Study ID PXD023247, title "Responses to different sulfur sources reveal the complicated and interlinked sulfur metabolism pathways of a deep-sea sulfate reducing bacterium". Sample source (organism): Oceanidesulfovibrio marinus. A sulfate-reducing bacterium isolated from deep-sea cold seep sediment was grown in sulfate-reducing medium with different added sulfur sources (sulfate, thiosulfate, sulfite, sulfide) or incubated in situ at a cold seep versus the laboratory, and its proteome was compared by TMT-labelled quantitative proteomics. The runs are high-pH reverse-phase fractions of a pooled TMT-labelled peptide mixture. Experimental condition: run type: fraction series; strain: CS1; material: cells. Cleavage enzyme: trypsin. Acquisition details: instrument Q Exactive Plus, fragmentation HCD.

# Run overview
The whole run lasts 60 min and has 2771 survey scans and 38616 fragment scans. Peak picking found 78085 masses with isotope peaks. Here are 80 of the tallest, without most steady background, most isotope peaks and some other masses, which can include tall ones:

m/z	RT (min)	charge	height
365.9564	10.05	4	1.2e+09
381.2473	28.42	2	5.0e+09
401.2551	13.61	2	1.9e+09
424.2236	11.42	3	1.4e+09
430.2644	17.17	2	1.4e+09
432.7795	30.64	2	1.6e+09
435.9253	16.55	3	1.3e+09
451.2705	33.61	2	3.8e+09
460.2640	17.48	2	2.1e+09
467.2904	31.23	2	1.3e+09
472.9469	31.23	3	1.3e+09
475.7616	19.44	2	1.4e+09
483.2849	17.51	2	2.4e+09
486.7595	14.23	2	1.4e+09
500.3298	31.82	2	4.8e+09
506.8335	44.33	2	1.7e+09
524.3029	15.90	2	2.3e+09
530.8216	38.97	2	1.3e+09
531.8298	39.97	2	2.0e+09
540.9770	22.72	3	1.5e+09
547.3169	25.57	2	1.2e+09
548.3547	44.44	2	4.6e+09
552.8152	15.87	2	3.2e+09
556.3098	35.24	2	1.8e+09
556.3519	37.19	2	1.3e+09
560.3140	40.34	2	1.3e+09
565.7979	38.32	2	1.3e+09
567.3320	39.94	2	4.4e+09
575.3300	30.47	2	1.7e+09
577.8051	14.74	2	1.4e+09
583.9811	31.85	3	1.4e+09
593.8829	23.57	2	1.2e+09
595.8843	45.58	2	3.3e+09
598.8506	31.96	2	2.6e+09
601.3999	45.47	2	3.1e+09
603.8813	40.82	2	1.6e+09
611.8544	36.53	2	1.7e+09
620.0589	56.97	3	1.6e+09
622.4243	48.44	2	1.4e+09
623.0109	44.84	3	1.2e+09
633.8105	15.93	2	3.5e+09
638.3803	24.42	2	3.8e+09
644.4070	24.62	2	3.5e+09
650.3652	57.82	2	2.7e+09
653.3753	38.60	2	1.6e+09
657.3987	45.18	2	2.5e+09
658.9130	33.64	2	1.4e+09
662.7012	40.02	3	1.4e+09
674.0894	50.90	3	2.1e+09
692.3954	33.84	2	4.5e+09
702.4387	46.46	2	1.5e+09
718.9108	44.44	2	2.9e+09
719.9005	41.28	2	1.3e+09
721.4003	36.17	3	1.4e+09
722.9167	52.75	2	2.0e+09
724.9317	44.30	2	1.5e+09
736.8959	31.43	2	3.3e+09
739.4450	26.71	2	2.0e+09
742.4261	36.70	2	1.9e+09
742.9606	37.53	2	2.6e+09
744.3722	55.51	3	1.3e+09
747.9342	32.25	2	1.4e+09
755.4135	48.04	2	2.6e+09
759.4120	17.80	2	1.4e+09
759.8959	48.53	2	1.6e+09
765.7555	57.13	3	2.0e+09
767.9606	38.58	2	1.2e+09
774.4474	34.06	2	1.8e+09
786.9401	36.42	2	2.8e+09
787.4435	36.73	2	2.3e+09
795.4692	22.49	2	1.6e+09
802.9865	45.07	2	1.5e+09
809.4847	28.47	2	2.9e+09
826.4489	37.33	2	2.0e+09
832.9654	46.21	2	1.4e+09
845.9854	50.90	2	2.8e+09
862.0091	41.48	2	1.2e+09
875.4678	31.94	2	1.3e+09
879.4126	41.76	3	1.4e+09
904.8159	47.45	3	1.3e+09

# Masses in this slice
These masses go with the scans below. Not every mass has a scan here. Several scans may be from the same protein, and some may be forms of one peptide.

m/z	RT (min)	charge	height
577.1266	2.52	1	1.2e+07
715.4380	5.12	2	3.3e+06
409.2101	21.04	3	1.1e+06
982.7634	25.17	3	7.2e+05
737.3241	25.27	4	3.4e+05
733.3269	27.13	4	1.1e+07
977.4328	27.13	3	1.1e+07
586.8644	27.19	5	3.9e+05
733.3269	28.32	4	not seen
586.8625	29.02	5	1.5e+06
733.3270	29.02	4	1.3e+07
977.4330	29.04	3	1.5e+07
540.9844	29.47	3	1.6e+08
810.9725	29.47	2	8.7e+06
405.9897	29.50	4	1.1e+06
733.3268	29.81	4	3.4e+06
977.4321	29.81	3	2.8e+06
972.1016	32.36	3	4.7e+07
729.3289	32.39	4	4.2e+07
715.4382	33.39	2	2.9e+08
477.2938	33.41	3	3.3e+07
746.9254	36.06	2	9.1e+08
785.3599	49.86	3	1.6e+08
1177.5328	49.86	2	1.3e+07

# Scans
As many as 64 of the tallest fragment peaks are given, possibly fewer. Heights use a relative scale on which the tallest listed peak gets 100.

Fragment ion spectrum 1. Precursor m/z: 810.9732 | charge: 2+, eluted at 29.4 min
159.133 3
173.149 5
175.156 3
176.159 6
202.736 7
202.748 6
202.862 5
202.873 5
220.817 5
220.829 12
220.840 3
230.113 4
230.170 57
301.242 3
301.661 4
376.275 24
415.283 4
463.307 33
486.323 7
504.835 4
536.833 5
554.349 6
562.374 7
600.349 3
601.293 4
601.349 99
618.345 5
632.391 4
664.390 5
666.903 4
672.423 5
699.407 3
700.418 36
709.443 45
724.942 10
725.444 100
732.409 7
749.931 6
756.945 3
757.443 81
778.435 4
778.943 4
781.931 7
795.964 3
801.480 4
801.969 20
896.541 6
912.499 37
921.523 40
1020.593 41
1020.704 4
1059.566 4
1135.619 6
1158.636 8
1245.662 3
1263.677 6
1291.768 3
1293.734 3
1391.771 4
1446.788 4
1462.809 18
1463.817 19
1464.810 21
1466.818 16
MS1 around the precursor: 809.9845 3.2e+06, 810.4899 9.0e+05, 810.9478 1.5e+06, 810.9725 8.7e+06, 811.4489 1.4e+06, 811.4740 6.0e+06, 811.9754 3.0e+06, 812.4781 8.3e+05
Assignments: 376.275 = y(1); 463.307 = y(2); 562.374 = y(3); 709.443 = y(4); 921.523 = y(6); 1020.593 = y(7); 1135.619 = y(8); 1263.677 = y(10); 415.283 = b(2); 486.323 = b(3); 601.349 = b(4); 700.418 = b(5); 912.499 = b(7); 1059.566 = b(8); 1158.636 = b(9); 1245.662 = b(10); 672.423 = a(5); 801.969 = precursor-H2O++; 230.170 = cleaved tag
Call: K(+229.16)GADVPDFVSK(+229.16)
Assignment confidence: 0.85
Other candidates: (+229.16)-KGADVPDFVSK(+229.16) (0.15)
These differ only in where the modification sits.

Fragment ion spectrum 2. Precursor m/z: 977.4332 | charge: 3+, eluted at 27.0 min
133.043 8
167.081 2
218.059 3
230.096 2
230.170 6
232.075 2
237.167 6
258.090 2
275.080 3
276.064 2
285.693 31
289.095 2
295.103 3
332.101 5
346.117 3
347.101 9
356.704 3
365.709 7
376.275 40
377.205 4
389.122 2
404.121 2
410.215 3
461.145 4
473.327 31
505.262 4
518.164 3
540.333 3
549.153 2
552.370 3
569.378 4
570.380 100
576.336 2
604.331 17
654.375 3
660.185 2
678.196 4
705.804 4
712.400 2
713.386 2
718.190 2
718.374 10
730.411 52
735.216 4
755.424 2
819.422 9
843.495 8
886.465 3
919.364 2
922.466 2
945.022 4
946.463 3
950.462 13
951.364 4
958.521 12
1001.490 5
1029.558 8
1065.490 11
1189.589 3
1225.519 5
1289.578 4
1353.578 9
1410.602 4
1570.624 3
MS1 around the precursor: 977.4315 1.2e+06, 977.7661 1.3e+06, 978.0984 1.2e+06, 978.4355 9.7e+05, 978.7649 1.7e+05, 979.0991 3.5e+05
Assignments: 376.275 = y(1); 473.327 = y(2); 237.167 = y(2)++; 570.380 = y(3); 285.693 = y(3)++; 730.411 = y(4); 365.709 = y(4)++; 843.495 = y(5); 958.521 = y(6); 1029.558 = y(7); 1189.589 = y(8); 377.205 = b(1); 505.262 = b(2); 604.331 = b(3); 718.374 = b(4); 819.422 = b(5); 950.462 = b(6); 1065.490 = b(7); 1225.519 = b(8); 1353.578 = b(9); 1410.602 = b(10); 1570.624 = b(11); 552.370 = y(3)-H2O; 712.400 = y(4)-H2O; 713.386 = y(4)-NH3; 540.333 = b(3)-CH4SO; 654.375 = b(4)-CH4SO; 755.424 = b(5)-CH4SO; 886.465 = b(6)-CH4SO; 1001.490 = b(7)-CH4SO; 1289.578 = b(9)-CH4SO; 576.336 = a(3); 922.466 = a(6); 218.059 = GC(+57.02) internal; 230.096 = C(+57.02)P-CO internal; 232.075 = C(+57.02)A internal; 258.090 = C(+57.02)P internal; 275.080 = NC(+57.02) internal; 276.064 = DC(+57.02) internal; 289.095 = C(+57.02)Q internal; 332.101 = C(+57.02)GN internal; 346.117 = C(+57.02)QG internal; 347.101 = C(+57.02)AD internal; 389.122 = GC(+57.02)GN internal; 404.121 = DC(+57.02)Q internal; 461.145 = DC(+57.02)QG internal; 133.043 = imm(C(cam)); 230.170 = cleaved tag
Call: (+229.16)-M(+15.99)QVNTMDC(+57.02)QGC(+57.02)GNC(+57.02)ADIC(+57.02)PPK(+229.16)
Assignment confidence: 0.99
Other candidates: n/a

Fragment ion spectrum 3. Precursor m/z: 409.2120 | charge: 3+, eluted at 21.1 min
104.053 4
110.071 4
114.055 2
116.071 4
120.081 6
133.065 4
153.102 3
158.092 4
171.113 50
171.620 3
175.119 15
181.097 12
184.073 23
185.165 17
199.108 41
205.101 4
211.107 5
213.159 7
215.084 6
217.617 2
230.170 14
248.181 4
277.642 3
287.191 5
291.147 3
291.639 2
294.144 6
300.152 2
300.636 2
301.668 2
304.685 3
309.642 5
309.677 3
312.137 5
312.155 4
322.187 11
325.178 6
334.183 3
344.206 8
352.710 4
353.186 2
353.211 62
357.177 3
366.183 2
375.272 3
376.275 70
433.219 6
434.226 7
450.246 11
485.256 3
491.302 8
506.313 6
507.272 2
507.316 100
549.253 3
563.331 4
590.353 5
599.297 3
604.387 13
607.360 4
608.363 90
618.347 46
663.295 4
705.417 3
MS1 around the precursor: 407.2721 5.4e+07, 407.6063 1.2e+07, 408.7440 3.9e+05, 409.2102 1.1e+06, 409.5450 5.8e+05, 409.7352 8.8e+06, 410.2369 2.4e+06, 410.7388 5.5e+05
Assignments: 175.119 = y(1); 322.187 = y(2); 450.246 = y(3); 563.331 = y(4); 287.191 = b(1); 434.226 = b(2); 549.253 = b(3); 663.295 = b(4); 158.092 = y(1)-NH3; 433.219 = y(3)-NH3; 485.256 = b(3)-CH4SO; 599.297 = b(4)-CH4SO; 104.053 = imm(M); 120.081 = imm(F); 230.170 = cleaved tag
Call: (+229.16)-GM(+15.99)DNLQFR
Assignment confidence: 0.90
Other candidates: n/a

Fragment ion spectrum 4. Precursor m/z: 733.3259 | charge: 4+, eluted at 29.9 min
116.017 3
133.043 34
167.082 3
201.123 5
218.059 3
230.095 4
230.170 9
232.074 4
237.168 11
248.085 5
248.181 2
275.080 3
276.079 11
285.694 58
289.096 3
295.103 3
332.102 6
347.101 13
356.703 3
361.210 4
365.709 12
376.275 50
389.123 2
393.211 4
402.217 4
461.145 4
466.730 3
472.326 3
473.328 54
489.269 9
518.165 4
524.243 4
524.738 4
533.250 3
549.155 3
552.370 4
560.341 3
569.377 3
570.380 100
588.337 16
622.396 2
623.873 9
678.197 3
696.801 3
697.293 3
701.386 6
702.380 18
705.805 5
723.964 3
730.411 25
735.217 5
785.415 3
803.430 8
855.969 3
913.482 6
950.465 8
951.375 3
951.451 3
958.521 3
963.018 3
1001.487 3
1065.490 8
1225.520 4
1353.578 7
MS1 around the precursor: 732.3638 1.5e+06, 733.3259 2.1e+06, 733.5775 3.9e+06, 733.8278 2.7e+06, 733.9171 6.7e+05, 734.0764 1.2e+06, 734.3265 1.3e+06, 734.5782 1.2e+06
The same neutral mass as scan 2, in a different charge state, but 3 min later. A modification may sit on another residue here, which would move the fragments between the two sites. Recurring here: scan 2's y(1), y(2), y(2)++, y(3), y(3)++, y(4), y(4)++ and y(6).
Assignments: 376.275 = y(1); 473.328 = y(2); 237.168 = y(2)++; 570.380 = y(3); 285.694 = y(3)++; 730.411 = y(4); 365.709 = y(4)++; 958.521 = y(6); 361.210 = b(1); 489.269 = b(2); 588.337 = b(3); 702.380 = b(4); 803.430 = b(5); 950.465 = b(6); 1065.490 = b(7); 1225.520 = b(8); 1353.578 = b(9); 552.370 = y(3)-H2O; 785.415 = b(5)-H2O; 1001.487 = b(7)-CH4SO; 560.341 = a(3); 218.059 = GC(+57.02) internal; 232.074 = C(+57.02)A internal; 275.080 = NC(+57.02) internal; 289.096 = C(+57.02)Q internal; 332.102 = C(+57.02)GN internal; 347.101 = C(+57.02)AD internal; 389.123 = GC(+57.02)GN internal; 461.145 = DC(+57.02)QG internal; 133.043 = imm(C(cam)); 230.170 = cleaved tag
Call: (+229.16)-MQVNTM(+15.99)DC(+57.02)QGC(+57.02)GNC(+57.02)ADIC(+57.02)PPK(+229.16)
Assignment confidence: 0.99
Other candidates: n/a

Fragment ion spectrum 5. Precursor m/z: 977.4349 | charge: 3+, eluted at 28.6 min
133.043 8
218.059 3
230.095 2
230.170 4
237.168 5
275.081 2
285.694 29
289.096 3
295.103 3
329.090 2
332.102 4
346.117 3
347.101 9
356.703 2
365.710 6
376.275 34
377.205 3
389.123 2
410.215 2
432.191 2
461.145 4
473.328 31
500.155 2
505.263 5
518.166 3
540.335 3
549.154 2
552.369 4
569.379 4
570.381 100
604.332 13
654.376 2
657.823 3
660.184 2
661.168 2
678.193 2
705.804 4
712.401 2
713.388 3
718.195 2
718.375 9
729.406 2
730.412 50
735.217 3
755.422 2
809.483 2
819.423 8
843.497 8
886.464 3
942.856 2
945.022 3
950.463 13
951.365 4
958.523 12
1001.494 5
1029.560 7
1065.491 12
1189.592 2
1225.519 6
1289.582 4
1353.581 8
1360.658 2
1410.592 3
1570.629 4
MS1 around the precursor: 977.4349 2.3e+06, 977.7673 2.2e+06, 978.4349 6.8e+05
Same precursor as scan 2, but 2 min later. The peaks in common include that scan's y(3), y(3)++, y(4), y(4)++, y(5), y(6), y(7) and y(8).
Assignments: 376.275 = y(1); 473.328 = y(2); 237.168 = y(2)++; 570.381 = y(3); 285.694 = y(3)++; 730.412 = y(4); 365.710 = y(4)++; 843.497 = y(5); 958.523 = y(6); 1029.560 = y(7); 1189.592 = y(8); 1360.658 = y(10); 377.205 = b(1); 505.263 = b(2); 604.332 = b(3); 718.375 = b(4); 819.423 = b(5); 950.463 = b(6); 1065.491 = b(7); 1225.519 = b(8); 1353.581 = b(9); 1410.592 = b(10); 1570.629 = b(11); 552.369 = y(3)-H2O; 712.401 = y(4)-H2O; 713.388 = y(4)-NH3; 540.335 = b(3)-CH4SO; 654.376 = b(4)-CH4SO; 755.422 = b(5)-CH4SO; 886.464 = b(6)-CH4SO; 1001.494 = b(7)-CH4SO; 1289.582 = b(9)-CH4SO; 218.059 = GC(+57.02) internal; 275.081 = NC(+57.02) internal; 289.096 = C(+57.02)Q internal; 332.102 = C(+57.02)GN internal; 346.117 = C(+57.02)QG internal; 347.101 = C(+57.02)AD internal; 389.123 = GC(+57.02)GN internal; 461.145 = DC(+57.02)QG internal; 133.043 = imm(C(cam)); 230.170 = cleaved tag
Call: (+229.16)-M(+15.99)QVNTMDC(+57.02)QGC(+57.02)GNC(+57.02)ADIC(+57.02)PPK(+229.16)
Assignment confidence: 0.99
Other candidates: n/a

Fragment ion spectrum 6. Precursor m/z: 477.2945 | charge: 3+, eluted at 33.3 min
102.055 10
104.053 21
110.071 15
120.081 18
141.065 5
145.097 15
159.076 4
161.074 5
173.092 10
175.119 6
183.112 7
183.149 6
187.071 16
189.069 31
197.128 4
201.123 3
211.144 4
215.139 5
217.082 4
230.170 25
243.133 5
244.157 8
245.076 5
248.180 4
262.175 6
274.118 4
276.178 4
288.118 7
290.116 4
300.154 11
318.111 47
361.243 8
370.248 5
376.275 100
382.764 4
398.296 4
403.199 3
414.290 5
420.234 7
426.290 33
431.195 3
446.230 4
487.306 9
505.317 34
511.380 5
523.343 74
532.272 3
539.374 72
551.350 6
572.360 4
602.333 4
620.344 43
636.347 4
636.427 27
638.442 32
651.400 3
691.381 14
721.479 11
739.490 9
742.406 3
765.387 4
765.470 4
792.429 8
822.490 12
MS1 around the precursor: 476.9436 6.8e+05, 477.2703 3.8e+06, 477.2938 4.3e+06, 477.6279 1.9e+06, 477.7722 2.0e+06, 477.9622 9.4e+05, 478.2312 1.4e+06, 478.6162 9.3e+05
Assignments: 376.275 = y(1); 505.317 = y(2); 620.344 = y(3); 691.381 = y(4); 792.429 = y(5); 426.290 = b(2); 539.374 = b(3); 638.442 = b(4); 739.490 = b(5); 487.306 = y(2)-H2O; 244.157 = y(2)-H2O++; 602.333 = y(3)-H2O; 721.479 = b(5)-H2O; 398.296 = a(2); 511.380 = a(3); 145.097 = TA-CO internal; 159.076 = AD-CO internal; 173.092 = TA internal; 183.112 = VT-H2O internal; 187.071 = AD internal; 201.123 = VT internal; 217.082 = DE-CO internal; 245.076 = DE internal; 288.118 = TAD internal; 102.055 = imm(E); 230.170 = cleaved tag
Call: (+229.16)-PVLVTADEK(+229.16)
Assignment confidence: 0.99
Other candidates: n/a

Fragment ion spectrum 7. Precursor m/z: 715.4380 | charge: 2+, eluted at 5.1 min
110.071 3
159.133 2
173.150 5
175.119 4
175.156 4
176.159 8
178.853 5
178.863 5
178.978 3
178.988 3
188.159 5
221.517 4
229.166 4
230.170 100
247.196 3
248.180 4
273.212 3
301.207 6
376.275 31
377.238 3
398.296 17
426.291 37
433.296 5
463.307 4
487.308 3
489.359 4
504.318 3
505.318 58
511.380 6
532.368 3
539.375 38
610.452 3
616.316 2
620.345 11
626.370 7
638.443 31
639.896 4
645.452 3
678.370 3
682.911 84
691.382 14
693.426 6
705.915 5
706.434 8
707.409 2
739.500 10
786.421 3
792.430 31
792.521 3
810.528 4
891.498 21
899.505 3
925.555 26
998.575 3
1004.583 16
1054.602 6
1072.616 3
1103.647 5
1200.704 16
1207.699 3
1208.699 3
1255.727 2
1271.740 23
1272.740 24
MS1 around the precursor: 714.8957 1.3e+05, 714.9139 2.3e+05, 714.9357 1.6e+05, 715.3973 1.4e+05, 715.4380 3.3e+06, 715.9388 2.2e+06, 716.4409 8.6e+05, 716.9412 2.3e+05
The same neutral mass as scan 6, in a different charge state, but 28 min earlier. Recurring here: that scan's b(2), b(3), b(4), y(1), y(2), y(3), y(4) and y(5).
Assignments: 376.275 = y(1); 505.318 = y(2); 620.345 = y(3); 691.382 = y(4); 792.430 = y(5); 891.498 = y(6); 1004.583 = y(7); 1103.647 = y(8); 426.291 = b(2); 539.375 = b(3); 638.443 = b(4); 810.528 = b(6); 925.555 = b(7); 1054.602 = b(8); 487.308 = y(2)-H2O; 792.521 = b(6)-H2O; 398.296 = a(2); 511.380 = a(3); 610.452 = a(4); 706.434 = precursor-H2O++; 230.170 = cleaved tag
Call: (+229.16)-PVLVTADEK(+229.16)
Assignment confidence: 0.99
Other candidates: n/a

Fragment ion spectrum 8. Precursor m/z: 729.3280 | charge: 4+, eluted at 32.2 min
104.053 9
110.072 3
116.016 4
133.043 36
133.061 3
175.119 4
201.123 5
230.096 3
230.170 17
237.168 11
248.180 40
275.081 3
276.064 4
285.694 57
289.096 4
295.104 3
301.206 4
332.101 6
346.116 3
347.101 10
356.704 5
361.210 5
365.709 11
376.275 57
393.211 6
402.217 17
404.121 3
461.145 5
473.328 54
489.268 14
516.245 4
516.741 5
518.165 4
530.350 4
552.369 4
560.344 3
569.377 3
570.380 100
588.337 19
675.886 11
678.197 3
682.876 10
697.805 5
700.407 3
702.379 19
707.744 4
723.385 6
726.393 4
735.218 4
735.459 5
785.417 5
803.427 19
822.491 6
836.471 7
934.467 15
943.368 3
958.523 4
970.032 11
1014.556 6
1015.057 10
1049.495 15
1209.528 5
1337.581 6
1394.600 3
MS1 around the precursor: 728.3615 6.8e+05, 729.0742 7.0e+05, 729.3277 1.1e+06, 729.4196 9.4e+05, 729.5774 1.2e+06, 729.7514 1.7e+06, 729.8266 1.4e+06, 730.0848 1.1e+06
Against scan 4, this peptide measures about 15.99 Da lighter. The peaks in common include scan 4's b(5), y(1), y(2), y(2)++, y(3), y(3)++, y(4)++ and y(6). Moved by the same mass: that scan's b(6) to 934.467, b(7) to 1049.495, b(8) to 1209.528, b(9) to 1337.581.
Assignments: 376.275 = y(1); 473.328 = y(2); 237.168 = y(2)++; 570.380 = y(3); 285.694 = y(3)++; 365.709 = y(4)++; 958.523 = y(6); 361.210 = b(1); 489.268 = b(2); 588.337 = b(3); 702.379 = b(4); 803.427 = b(5); 934.467 = b(6); 1049.495 = b(7); 1209.528 = b(8); 1337.581 = b(9); 1394.600 = b(10); 552.369 = y(3)-H2O; 785.417 = b(5)-H2O; 560.344 = a(3); 275.081 = NC(+57.02) internal; 276.064 = DC(+57.02) internal; 289.096 = C(+57.02)Q internal; 332.101 = C(+57.02)GN internal; 346.116 = C(+57.02)QG internal; 347.101 = C(+57.02)AD internal; 404.121 = DC(+57.02)Q internal; 461.145 = DC(+57.02)QG internal; 104.053 = imm(M); 133.043 = imm(C(cam)); 230.170 = cleaved tag
Call: (+229.16)-MQVNTMDC(+57.02)QGC(+57.02)GNC(+57.02)ADIC(+57.02)PPK(+229.16)
Assignment confidence: 0.99
Other candidates: n/a

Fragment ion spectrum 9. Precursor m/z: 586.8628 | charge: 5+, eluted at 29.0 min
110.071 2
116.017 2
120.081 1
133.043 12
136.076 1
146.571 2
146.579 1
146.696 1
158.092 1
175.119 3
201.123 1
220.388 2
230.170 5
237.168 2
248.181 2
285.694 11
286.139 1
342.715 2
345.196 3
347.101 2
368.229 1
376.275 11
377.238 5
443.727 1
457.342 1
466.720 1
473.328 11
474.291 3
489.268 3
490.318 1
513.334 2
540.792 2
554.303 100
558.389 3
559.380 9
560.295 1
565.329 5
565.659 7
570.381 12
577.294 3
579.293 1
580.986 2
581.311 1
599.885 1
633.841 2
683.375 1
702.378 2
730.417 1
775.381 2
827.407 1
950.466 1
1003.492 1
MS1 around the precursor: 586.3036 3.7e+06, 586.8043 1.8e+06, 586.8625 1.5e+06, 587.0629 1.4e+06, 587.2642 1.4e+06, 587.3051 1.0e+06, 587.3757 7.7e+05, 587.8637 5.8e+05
Same neutral mass as scan 2, in a different charge state, but 2 min later. A modification may sit on another residue here, which would move the fragments between the two sites. Recurring here: scan 2's b(6), y(1), y(2), y(2)++, y(3), y(3)++ and y(4).
Assignments: 376.275 = y(1); 473.328 = y(2); 237.168 = y(2)++; 570.381 = y(3); 285.694 = y(3)++; 730.417 = y(4); 489.268 = b(2); 702.378 = b(4); 950.466 = b(6); 347.101 = C(+57.02)AD internal; 133.043 = imm(C(cam)); 230.170 = cleaved tag
Call: (+229.16)-MQVNTM(+15.99)DC(+57.02)QGC(+57.02)GNC(+57.02)ADIC(+57.02)PPK(+229.16)
Assignment confidence: 0.90
Other candidates: n/a

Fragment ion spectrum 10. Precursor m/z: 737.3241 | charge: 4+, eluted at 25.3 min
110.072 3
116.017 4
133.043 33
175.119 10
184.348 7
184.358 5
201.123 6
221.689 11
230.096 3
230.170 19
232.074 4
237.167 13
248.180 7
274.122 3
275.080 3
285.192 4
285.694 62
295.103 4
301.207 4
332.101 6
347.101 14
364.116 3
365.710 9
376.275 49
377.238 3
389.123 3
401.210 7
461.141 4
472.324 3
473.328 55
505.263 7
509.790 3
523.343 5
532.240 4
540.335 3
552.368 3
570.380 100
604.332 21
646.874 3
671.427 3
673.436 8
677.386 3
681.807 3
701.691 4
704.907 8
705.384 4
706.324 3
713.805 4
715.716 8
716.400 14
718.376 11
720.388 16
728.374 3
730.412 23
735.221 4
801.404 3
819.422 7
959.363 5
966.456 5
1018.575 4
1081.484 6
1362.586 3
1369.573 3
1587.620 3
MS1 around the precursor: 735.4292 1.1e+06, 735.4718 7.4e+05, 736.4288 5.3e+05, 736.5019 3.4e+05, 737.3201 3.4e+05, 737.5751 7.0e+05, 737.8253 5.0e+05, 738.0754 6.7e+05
Compared with scan 5, this peptide measures about 15.98 Da heavier. Recurring here: scan 5's b(5), y(1), y(2), y(2)++, y(3), y(3)++, y(4) and y(4)++. Moved by the same mass: that scan's b(6) to 966.456, b(7) to 1081.484, b(9) to 1369.573.
Assignments: 376.275 = y(1); 473.328 = y(2); 237.167 = y(2)++; 570.380 = y(3); 285.694 = y(3)++; 730.412 = y(4); 365.710 = y(4)++; 505.263 = b(2); 604.332 = b(3); 718.376 = b(4); 819.422 = b(5); 966.456 = b(6); 1081.484 = b(7); 1369.573 = b(9); 552.368 = y(3)-H2O; 540.335 = b(3)-CH4SO; 801.404 = b(5)-H2O; 232.074 = C(+57.02)A internal; 274.122 = IC(+57.02) internal; 275.080 = NC(+57.02) internal; 332.101 = C(+57.02)GN internal; 347.101 = C(+57.02)AD internal; 364.116 = TM(+15.99)D internal; 389.123 = GC(+57.02)GN internal; 461.141 = DC(+57.02)QG internal; 133.043 = imm(C(cam)); 230.170 = cleaved tag
Call: (+229.16)-M(+15.99)QVNTM(+15.99)DC(+57.02)QGC(+57.02)GNC(+57.02)ADIC(+57.02)PPK(+229.16)
Assignment confidence: 0.99
Other candidates: n/a

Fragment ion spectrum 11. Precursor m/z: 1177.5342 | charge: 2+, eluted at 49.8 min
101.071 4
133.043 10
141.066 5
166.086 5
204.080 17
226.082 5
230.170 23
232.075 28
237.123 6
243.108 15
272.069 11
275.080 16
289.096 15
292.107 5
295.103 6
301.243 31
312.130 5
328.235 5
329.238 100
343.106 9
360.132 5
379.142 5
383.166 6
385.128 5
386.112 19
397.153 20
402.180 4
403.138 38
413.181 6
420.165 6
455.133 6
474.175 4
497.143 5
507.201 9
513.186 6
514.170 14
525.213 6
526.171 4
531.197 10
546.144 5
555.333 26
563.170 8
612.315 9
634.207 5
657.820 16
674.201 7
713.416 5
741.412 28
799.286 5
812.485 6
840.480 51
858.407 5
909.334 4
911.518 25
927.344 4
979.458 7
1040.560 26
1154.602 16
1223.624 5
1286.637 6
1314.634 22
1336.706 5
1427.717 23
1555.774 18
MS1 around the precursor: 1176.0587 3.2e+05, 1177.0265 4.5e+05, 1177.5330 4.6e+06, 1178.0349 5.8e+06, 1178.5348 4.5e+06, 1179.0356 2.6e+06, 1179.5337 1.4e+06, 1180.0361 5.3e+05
Assignments: 166.086 = y(1); 237.123 = y(2); 397.153 = y(3); 525.213 = y(4); 799.286 = y(6); 927.344 = y(7); 329.238 = b(1); 555.333 = b(3); 741.412 = b(4); 840.480 = b(5); 911.518 = b(6); 1040.560 = b(7); 1154.602 = b(8); 1314.634 = b(9); 1427.717 = b(10); 1555.774 = b(11); 379.142 = y(3)-H2O; 507.201 = y(4)-H2O; 301.243 = a(1); 713.416 = a(4); 812.485 = a(5); 1286.637 = a(9); 204.080 = C(+57.02)A-CO internal; 232.075 = C(+57.02)A internal; 243.108 = NQ internal; 275.080 = NC(+57.02) internal; 289.096 = QC(+57.02) internal; 360.132 = QC(+57.02)A internal; 402.180 = C(+57.02)IQ internal; 403.138 = QC(+57.02)N internal; 413.181 = PEW internal; 474.175 = NQC(+57.02)A internal; 531.197 = QC(+57.02)NQ internal; 563.170 = C(+57.02)NQC(+57.02) internal; 101.071 = imm(Q); 133.043 = imm(C(cam)); 230.170 = cleaved tag
Call: (+229.16)-VPEWVAENC(+57.02)IQC(+57.02)NQC(+57.02)AF
Assignment confidence: 0.99
Other candidates: n/a

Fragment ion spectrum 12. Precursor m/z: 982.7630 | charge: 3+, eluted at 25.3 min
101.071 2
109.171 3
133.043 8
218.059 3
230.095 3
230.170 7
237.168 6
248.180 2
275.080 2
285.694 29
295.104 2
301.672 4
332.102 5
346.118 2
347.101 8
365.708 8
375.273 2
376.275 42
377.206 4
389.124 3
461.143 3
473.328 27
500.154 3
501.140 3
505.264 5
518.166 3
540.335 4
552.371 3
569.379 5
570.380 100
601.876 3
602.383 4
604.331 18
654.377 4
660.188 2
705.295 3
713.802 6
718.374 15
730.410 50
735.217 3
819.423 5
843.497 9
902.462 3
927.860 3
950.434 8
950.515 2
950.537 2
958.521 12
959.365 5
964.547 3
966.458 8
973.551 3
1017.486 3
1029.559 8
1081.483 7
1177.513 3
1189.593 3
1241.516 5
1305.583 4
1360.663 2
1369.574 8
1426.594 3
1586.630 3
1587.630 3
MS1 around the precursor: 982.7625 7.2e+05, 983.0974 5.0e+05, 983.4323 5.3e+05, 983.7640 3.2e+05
Same neutral mass as scan 10, at another charge and at about the same time. Shared peaks include scan 10's b(9), y(1), y(2), y(2)++, y(3), y(3)++, y(4) and y(4)++.
Assignments: 376.275 = y(1); 473.328 = y(2); 237.168 = y(2)++; 570.380 = y(3); 285.694 = y(3)++; 730.410 = y(4); 365.708 = y(4)++; 843.497 = y(5); 958.521 = y(6); 1029.559 = y(7); 1189.593 = y(8); 1360.663 = y(10); 377.206 = b(1); 505.264 = b(2); 604.331 = b(3); 718.374 = b(4); 819.423 = b(5); 966.458 = b(6); 1081.483 = b(7); 1241.516 = b(8); 1369.574 = b(9); 1426.594 = b(10); 1586.630 = b(11); 552.371 = y(3)-H2O; 540.335 = b(3)-CH4SO; 654.377 = b(4)-CH4SO; 902.462 = b(6)-CH4SO; 1017.486 = b(7)-CH4SO; 1177.513 = b(8)-CH4SO; 1305.583 = b(9)-CH4SO; 218.059 = GC(+57.02) internal; 275.080 = NC(+57.02) internal; 332.102 = C(+57.02)GN internal; 346.118 = C(+57.02)QG internal; 347.101 = C(+57.02)AD internal; 389.124 = GC(+57.02)GN internal; 461.143 = DC(+57.02)QG internal; 101.071 = imm(Q); 133.043 = imm(C(cam)); 230.170 = cleaved tag; 1587.630 = b(11) isotope
Call: (+229.16)-M(+15.99)QVNTM(+15.99)DC(+57.02)QGC(+57.02)GNC(+57.02)ADIC(+57.02)PPK(+229.16)
Assignment confidence: 0.99
Other candidates: n/a

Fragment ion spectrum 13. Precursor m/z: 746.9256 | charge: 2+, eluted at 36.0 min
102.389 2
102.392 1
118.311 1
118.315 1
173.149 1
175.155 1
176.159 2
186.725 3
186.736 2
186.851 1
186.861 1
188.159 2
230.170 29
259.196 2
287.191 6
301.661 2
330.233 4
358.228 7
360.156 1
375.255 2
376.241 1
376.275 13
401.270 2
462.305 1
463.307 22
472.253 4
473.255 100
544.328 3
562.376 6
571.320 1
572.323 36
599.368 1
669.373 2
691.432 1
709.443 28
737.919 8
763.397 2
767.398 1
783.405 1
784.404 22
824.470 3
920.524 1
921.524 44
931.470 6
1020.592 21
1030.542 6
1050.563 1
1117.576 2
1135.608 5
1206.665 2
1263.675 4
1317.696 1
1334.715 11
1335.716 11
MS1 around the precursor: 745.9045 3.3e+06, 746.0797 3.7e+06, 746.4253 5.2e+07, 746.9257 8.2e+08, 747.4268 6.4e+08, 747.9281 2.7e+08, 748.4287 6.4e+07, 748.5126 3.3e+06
Against scan 1, this peptide measures about 128.10 Da lighter. Shared peaks include scan 1's y(1), y(2), y(3), y(4), y(6), y(7) and y(8). Moved by the same mass: scan 1's b(2) to 287.191 (b(1) here), b(3) to 358.228 (b(2) here), b(4) to 473.255 (b(3) here), b(5) to 572.323 (b(4) here), b(7) to 784.404 (b(6) here).
Assignments: 376.275 = y(1); 463.307 = y(2); 562.376 = y(3); 709.443 = y(4); 824.470 = y(5); 921.524 = y(6); 1020.592 = y(7); 1135.608 = y(8); 1206.665 = y(9); 287.191 = b(1); 358.228 = b(2); 473.255 = b(3); 572.323 = b(4); 669.373 = b(5); 784.404 = b(6); 931.470 = b(7); 1030.542 = b(8); 1117.576 = b(9); 691.432 = y(4)-H2O; 259.196 = a(1); 330.233 = a(2); 544.328 = a(4); 737.919 = precursor-H2O++; 360.156 = PDF internal; 230.170 = cleaved tag
Call: (+229.16)-GADVPDFVSK(+229.16)
Assignment confidence: 0.99
Other candidates: n/a

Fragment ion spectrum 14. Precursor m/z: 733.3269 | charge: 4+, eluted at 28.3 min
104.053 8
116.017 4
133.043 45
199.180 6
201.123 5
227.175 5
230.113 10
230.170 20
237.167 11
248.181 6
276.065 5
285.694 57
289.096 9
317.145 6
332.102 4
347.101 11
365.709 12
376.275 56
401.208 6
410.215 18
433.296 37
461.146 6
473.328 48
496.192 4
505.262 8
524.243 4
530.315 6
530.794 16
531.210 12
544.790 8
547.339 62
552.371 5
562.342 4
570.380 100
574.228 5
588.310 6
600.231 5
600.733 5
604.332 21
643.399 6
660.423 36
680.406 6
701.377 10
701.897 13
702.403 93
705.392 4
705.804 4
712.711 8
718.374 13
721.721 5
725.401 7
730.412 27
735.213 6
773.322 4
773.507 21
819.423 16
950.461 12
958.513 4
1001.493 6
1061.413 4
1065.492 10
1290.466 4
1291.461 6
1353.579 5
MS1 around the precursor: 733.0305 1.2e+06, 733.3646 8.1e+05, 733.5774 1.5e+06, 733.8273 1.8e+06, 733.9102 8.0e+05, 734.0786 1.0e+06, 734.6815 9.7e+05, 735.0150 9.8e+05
Same neutral mass as scan 2, in a different charge state. Shared peaks include that scan's y(1), y(2), y(2)++, y(3), y(3)++, y(4), y(4)++ and y(6).
Assignments: 376.275 = y(1); 473.328 = y(2); 237.167 = y(2)++; 570.380 = y(3); 285.694 = y(3)++; 730.412 = y(4); 365.709 = y(4)++; 958.513 = y(6); 505.262 = b(2); 604.332 = b(3); 718.374 = b(4); 819.423 = b(5); 950.461 = b(6); 1065.492 = b(7); 1353.579 = b(9); 552.371 = y(3)-H2O; 1001.493 = b(7)-CH4SO; 276.065 = DC(+57.02) internal; 289.096 = C(+57.02)Q internal; 332.102 = C(+57.02)GN internal; 347.101 = C(+57.02)AD internal; 461.146 = DC(+57.02)QG internal; 104.053 = imm(M); 133.043 = imm(C(cam)); 230.170 = cleaved tag
Call: (+229.16)-M(+15.99)QVNTMDC(+57.02)QGC(+57.02)GNC(+57.02)ADIC(+57.02)PPK(+229.16)
Assignment confidence: 0.99
Other candidates: n/a

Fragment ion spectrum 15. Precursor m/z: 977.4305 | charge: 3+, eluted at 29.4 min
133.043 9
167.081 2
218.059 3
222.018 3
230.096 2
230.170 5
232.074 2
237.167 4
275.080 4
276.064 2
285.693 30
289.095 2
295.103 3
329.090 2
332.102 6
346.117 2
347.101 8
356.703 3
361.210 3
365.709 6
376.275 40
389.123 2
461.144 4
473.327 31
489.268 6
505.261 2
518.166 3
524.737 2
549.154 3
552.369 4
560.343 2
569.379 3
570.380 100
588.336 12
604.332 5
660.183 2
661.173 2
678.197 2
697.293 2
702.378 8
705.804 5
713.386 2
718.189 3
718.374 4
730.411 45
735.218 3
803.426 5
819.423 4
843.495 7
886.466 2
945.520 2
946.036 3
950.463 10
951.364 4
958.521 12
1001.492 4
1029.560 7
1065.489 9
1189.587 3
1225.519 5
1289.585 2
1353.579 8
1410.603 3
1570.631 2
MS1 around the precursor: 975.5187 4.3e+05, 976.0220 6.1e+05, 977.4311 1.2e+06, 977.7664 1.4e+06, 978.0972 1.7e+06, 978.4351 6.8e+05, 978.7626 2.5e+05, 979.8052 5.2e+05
Same neutral mass as scan 4, in a different charge state and at about the same time. Shared peaks include scan 4's y(1), y(2), y(2)++, y(3), y(3)++, y(4), y(4)++ and y(6).
Assignments: 376.275 = y(1); 473.327 = y(2); 237.167 = y(2)++; 570.380 = y(3); 285.693 = y(3)++; 730.411 = y(4); 365.709 = y(4)++; 843.495 = y(5); 958.521 = y(6); 1029.560 = y(7); 1189.587 = y(8); 361.210 = b(1); 489.268 = b(2); 588.336 = b(3); 702.378 = b(4); 803.426 = b(5); 950.463 = b(6); 1065.489 = b(7); 1225.519 = b(8); 1353.579 = b(9); 1410.603 = b(10); 1570.631 = b(11); 552.369 = y(3)-H2O; 713.386 = y(4)-NH3; 886.466 = b(6)-CH4SO; 1001.492 = b(7)-CH4SO; 1289.585 = b(9)-CH4SO; 560.343 = a(3); 218.059 = GC(+57.02) internal; 232.074 = C(+57.02)A internal; 275.080 = NC(+57.02) internal; 276.064 = DC(+57.02) internal; 289.095 = C(+57.02)Q internal; 332.102 = C(+57.02)GN internal; 346.117 = C(+57.02)QG internal; 347.101 = C(+57.02)AD internal; 389.123 = GC(+57.02)GN internal; 461.144 = DC(+57.02)QG internal; 133.043 = imm(C(cam)); 230.170 = cleaved tag
Call: (+229.16)-MQVNTM(+15.99)DC(+57.02)QGC(+57.02)GNC(+57.02)ADIC(+57.02)PPK(+229.16)
Assignment confidence: 0.98
Other candidates: n/a

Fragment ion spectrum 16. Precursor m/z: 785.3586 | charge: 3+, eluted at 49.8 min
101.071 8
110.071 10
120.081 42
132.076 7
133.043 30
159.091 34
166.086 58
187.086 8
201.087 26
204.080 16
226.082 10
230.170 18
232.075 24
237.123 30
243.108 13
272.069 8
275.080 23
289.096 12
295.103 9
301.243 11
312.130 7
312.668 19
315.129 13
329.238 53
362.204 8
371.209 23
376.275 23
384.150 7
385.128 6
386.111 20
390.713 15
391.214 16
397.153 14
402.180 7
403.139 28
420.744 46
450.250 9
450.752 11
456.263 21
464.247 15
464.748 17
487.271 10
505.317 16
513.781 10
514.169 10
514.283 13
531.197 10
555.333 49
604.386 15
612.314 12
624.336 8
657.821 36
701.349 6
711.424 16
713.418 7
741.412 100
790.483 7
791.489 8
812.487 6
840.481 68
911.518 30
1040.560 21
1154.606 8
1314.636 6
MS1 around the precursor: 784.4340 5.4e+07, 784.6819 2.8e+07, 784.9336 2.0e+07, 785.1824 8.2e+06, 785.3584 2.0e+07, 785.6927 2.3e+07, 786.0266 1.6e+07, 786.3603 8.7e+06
Same neutral mass as scan 11, in a different charge state and at about the same time. Shared peaks include that scan's b(5), b(6), b(7), b(8), b(9), y(1), y(2) and y(3).
Assignments: 166.086 = y(1); 237.123 = y(2); 397.153 = y(3); 329.238 = b(1); 555.333 = b(3); 741.412 = b(4); 840.481 = b(5); 911.518 = b(6); 1040.560 = b(7); 1154.606 = b(8); 1314.636 = b(9); 301.243 = a(1); 713.418 = a(4); 812.487 = a(5); 201.087 = AE internal; 204.080 = C(+57.02)A-CO internal; 232.075 = C(+57.02)A internal; 243.108 = NQ internal; 275.080 = NC(+57.02) internal; 289.096 = QC(+57.02) internal; 315.129 = AEN internal; 402.180 = C(+57.02)IQ internal; 403.139 = QC(+57.02)N internal; 531.197 = QC(+57.02)NQ internal; 101.071 = imm(Q); 120.081 = imm(F); 133.043 = imm(C(cam)); 159.091 = imm(W); 230.170 = cleaved tag
Call: (+229.16)-VPEWVAENC(+57.02)IQC(+57.02)NQC(+57.02)AF
Assignment confidence: 0.99
Other candidates: n/a

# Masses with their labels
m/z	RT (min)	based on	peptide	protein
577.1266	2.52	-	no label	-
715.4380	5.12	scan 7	(+229.16)-PVLVTADEK(+229.16)	nifJ
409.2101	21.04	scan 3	(+229.16)-GM(+15.99)DNLQFR	nifJ
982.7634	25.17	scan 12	(+229.16)-M(+15.99)QVNTM(+15.99)DC(+57.02)QGC(+57.02)GNC(+57.02)ADIC(+57.02)PPK(+229.16)	nifJ
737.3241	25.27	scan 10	(+229.16)-M(+15.99)QVNTM(+15.99)DC(+57.02)QGC(+57.02)GNC(+57.02)ADIC(+57.02)PPK(+229.16)	nifJ
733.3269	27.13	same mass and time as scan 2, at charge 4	(+229.16)-M(+15.99)QVNTMDC(+57.02)QGC(+57.02)GNC(+57.02)ADIC(+57.02)PPK(+229.16)	nifJ
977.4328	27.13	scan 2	(+229.16)-M(+15.99)QVNTMDC(+57.02)QGC(+57.02)GNC(+57.02)ADIC(+57.02)PPK(+229.16)	nifJ
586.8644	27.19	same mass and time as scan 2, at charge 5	(+229.16)-M(+15.99)QVNTMDC(+57.02)QGC(+57.02)GNC(+57.02)ADIC(+57.02)PPK(+229.16)	nifJ
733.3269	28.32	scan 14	(+229.16)-M(+15.99)QVNTMDC(+57.02)QGC(+57.02)GNC(+57.02)ADIC(+57.02)PPK(+229.16)	nifJ
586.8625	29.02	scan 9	(+229.16)-MQVNTM(+15.99)DC(+57.02)QGC(+57.02)GNC(+57.02)ADIC(+57.02)PPK(+229.16)	nifJ
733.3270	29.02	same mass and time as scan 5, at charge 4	(+229.16)-M(+15.99)QVNTMDC(+57.02)QGC(+57.02)GNC(+57.02)ADIC(+57.02)PPK(+229.16)	nifJ
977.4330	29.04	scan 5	(+229.16)-M(+15.99)QVNTMDC(+57.02)QGC(+57.02)GNC(+57.02)ADIC(+57.02)PPK(+229.16)	nifJ
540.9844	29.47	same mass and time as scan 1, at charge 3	K(+229.16)GADVPDFVSK(+229.16) (site uncertain)	nifJ
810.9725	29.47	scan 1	K(+229.16)GADVPDFVSK(+229.16) (site uncertain)	nifJ
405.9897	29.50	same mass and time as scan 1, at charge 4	K(+229.16)GADVPDFVSK(+229.16) (site uncertain)	nifJ
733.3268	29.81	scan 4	(+229.16)-MQVNTM(+15.99)DC(+57.02)QGC(+57.02)GNC(+57.02)ADIC(+57.02)PPK(+229.16)	nifJ
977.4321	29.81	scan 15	(+229.16)-MQVNTM(+15.99)DC(+57.02)QGC(+57.02)GNC(+57.02)ADIC(+57.02)PPK(+229.16)	nifJ
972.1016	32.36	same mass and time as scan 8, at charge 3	(+229.16)-MQVNTMDC(+57.02)QGC(+57.02)GNC(+57.02)ADIC(+57.02)PPK(+229.16)	nifJ
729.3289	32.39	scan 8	(+229.16)-MQVNTMDC(+57.02)QGC(+57.02)GNC(+57.02)ADIC(+57.02)PPK(+229.16)	nifJ
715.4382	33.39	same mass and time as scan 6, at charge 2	(+229.16)-PVLVTADEK(+229.16)	nifJ
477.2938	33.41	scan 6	(+229.16)-PVLVTADEK(+229.16)	nifJ
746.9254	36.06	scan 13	(+229.16)-GADVPDFVSK(+229.16)	nifJ
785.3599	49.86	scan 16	(+229.16)-VPEWVAENC(+57.02)IQC(+57.02)NQC(+57.02)AF	nifJ
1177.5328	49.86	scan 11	(+229.16)-VPEWVAENC(+57.02)IQC(+57.02)NQC(+57.02)AF	nifJ

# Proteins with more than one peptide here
- Scans 1, 2, 3, 4, 5, 6, 7, 8, 9, 10, 11, 12, 13, 14, 15 and 16: 6 peptides of Pyruvate:ferredoxin oxidoreductase (nifJ, A0ABX6NC80). These scans cover residues 628-638, 678-694, 703-711 and 727-755 of its 1219 residues.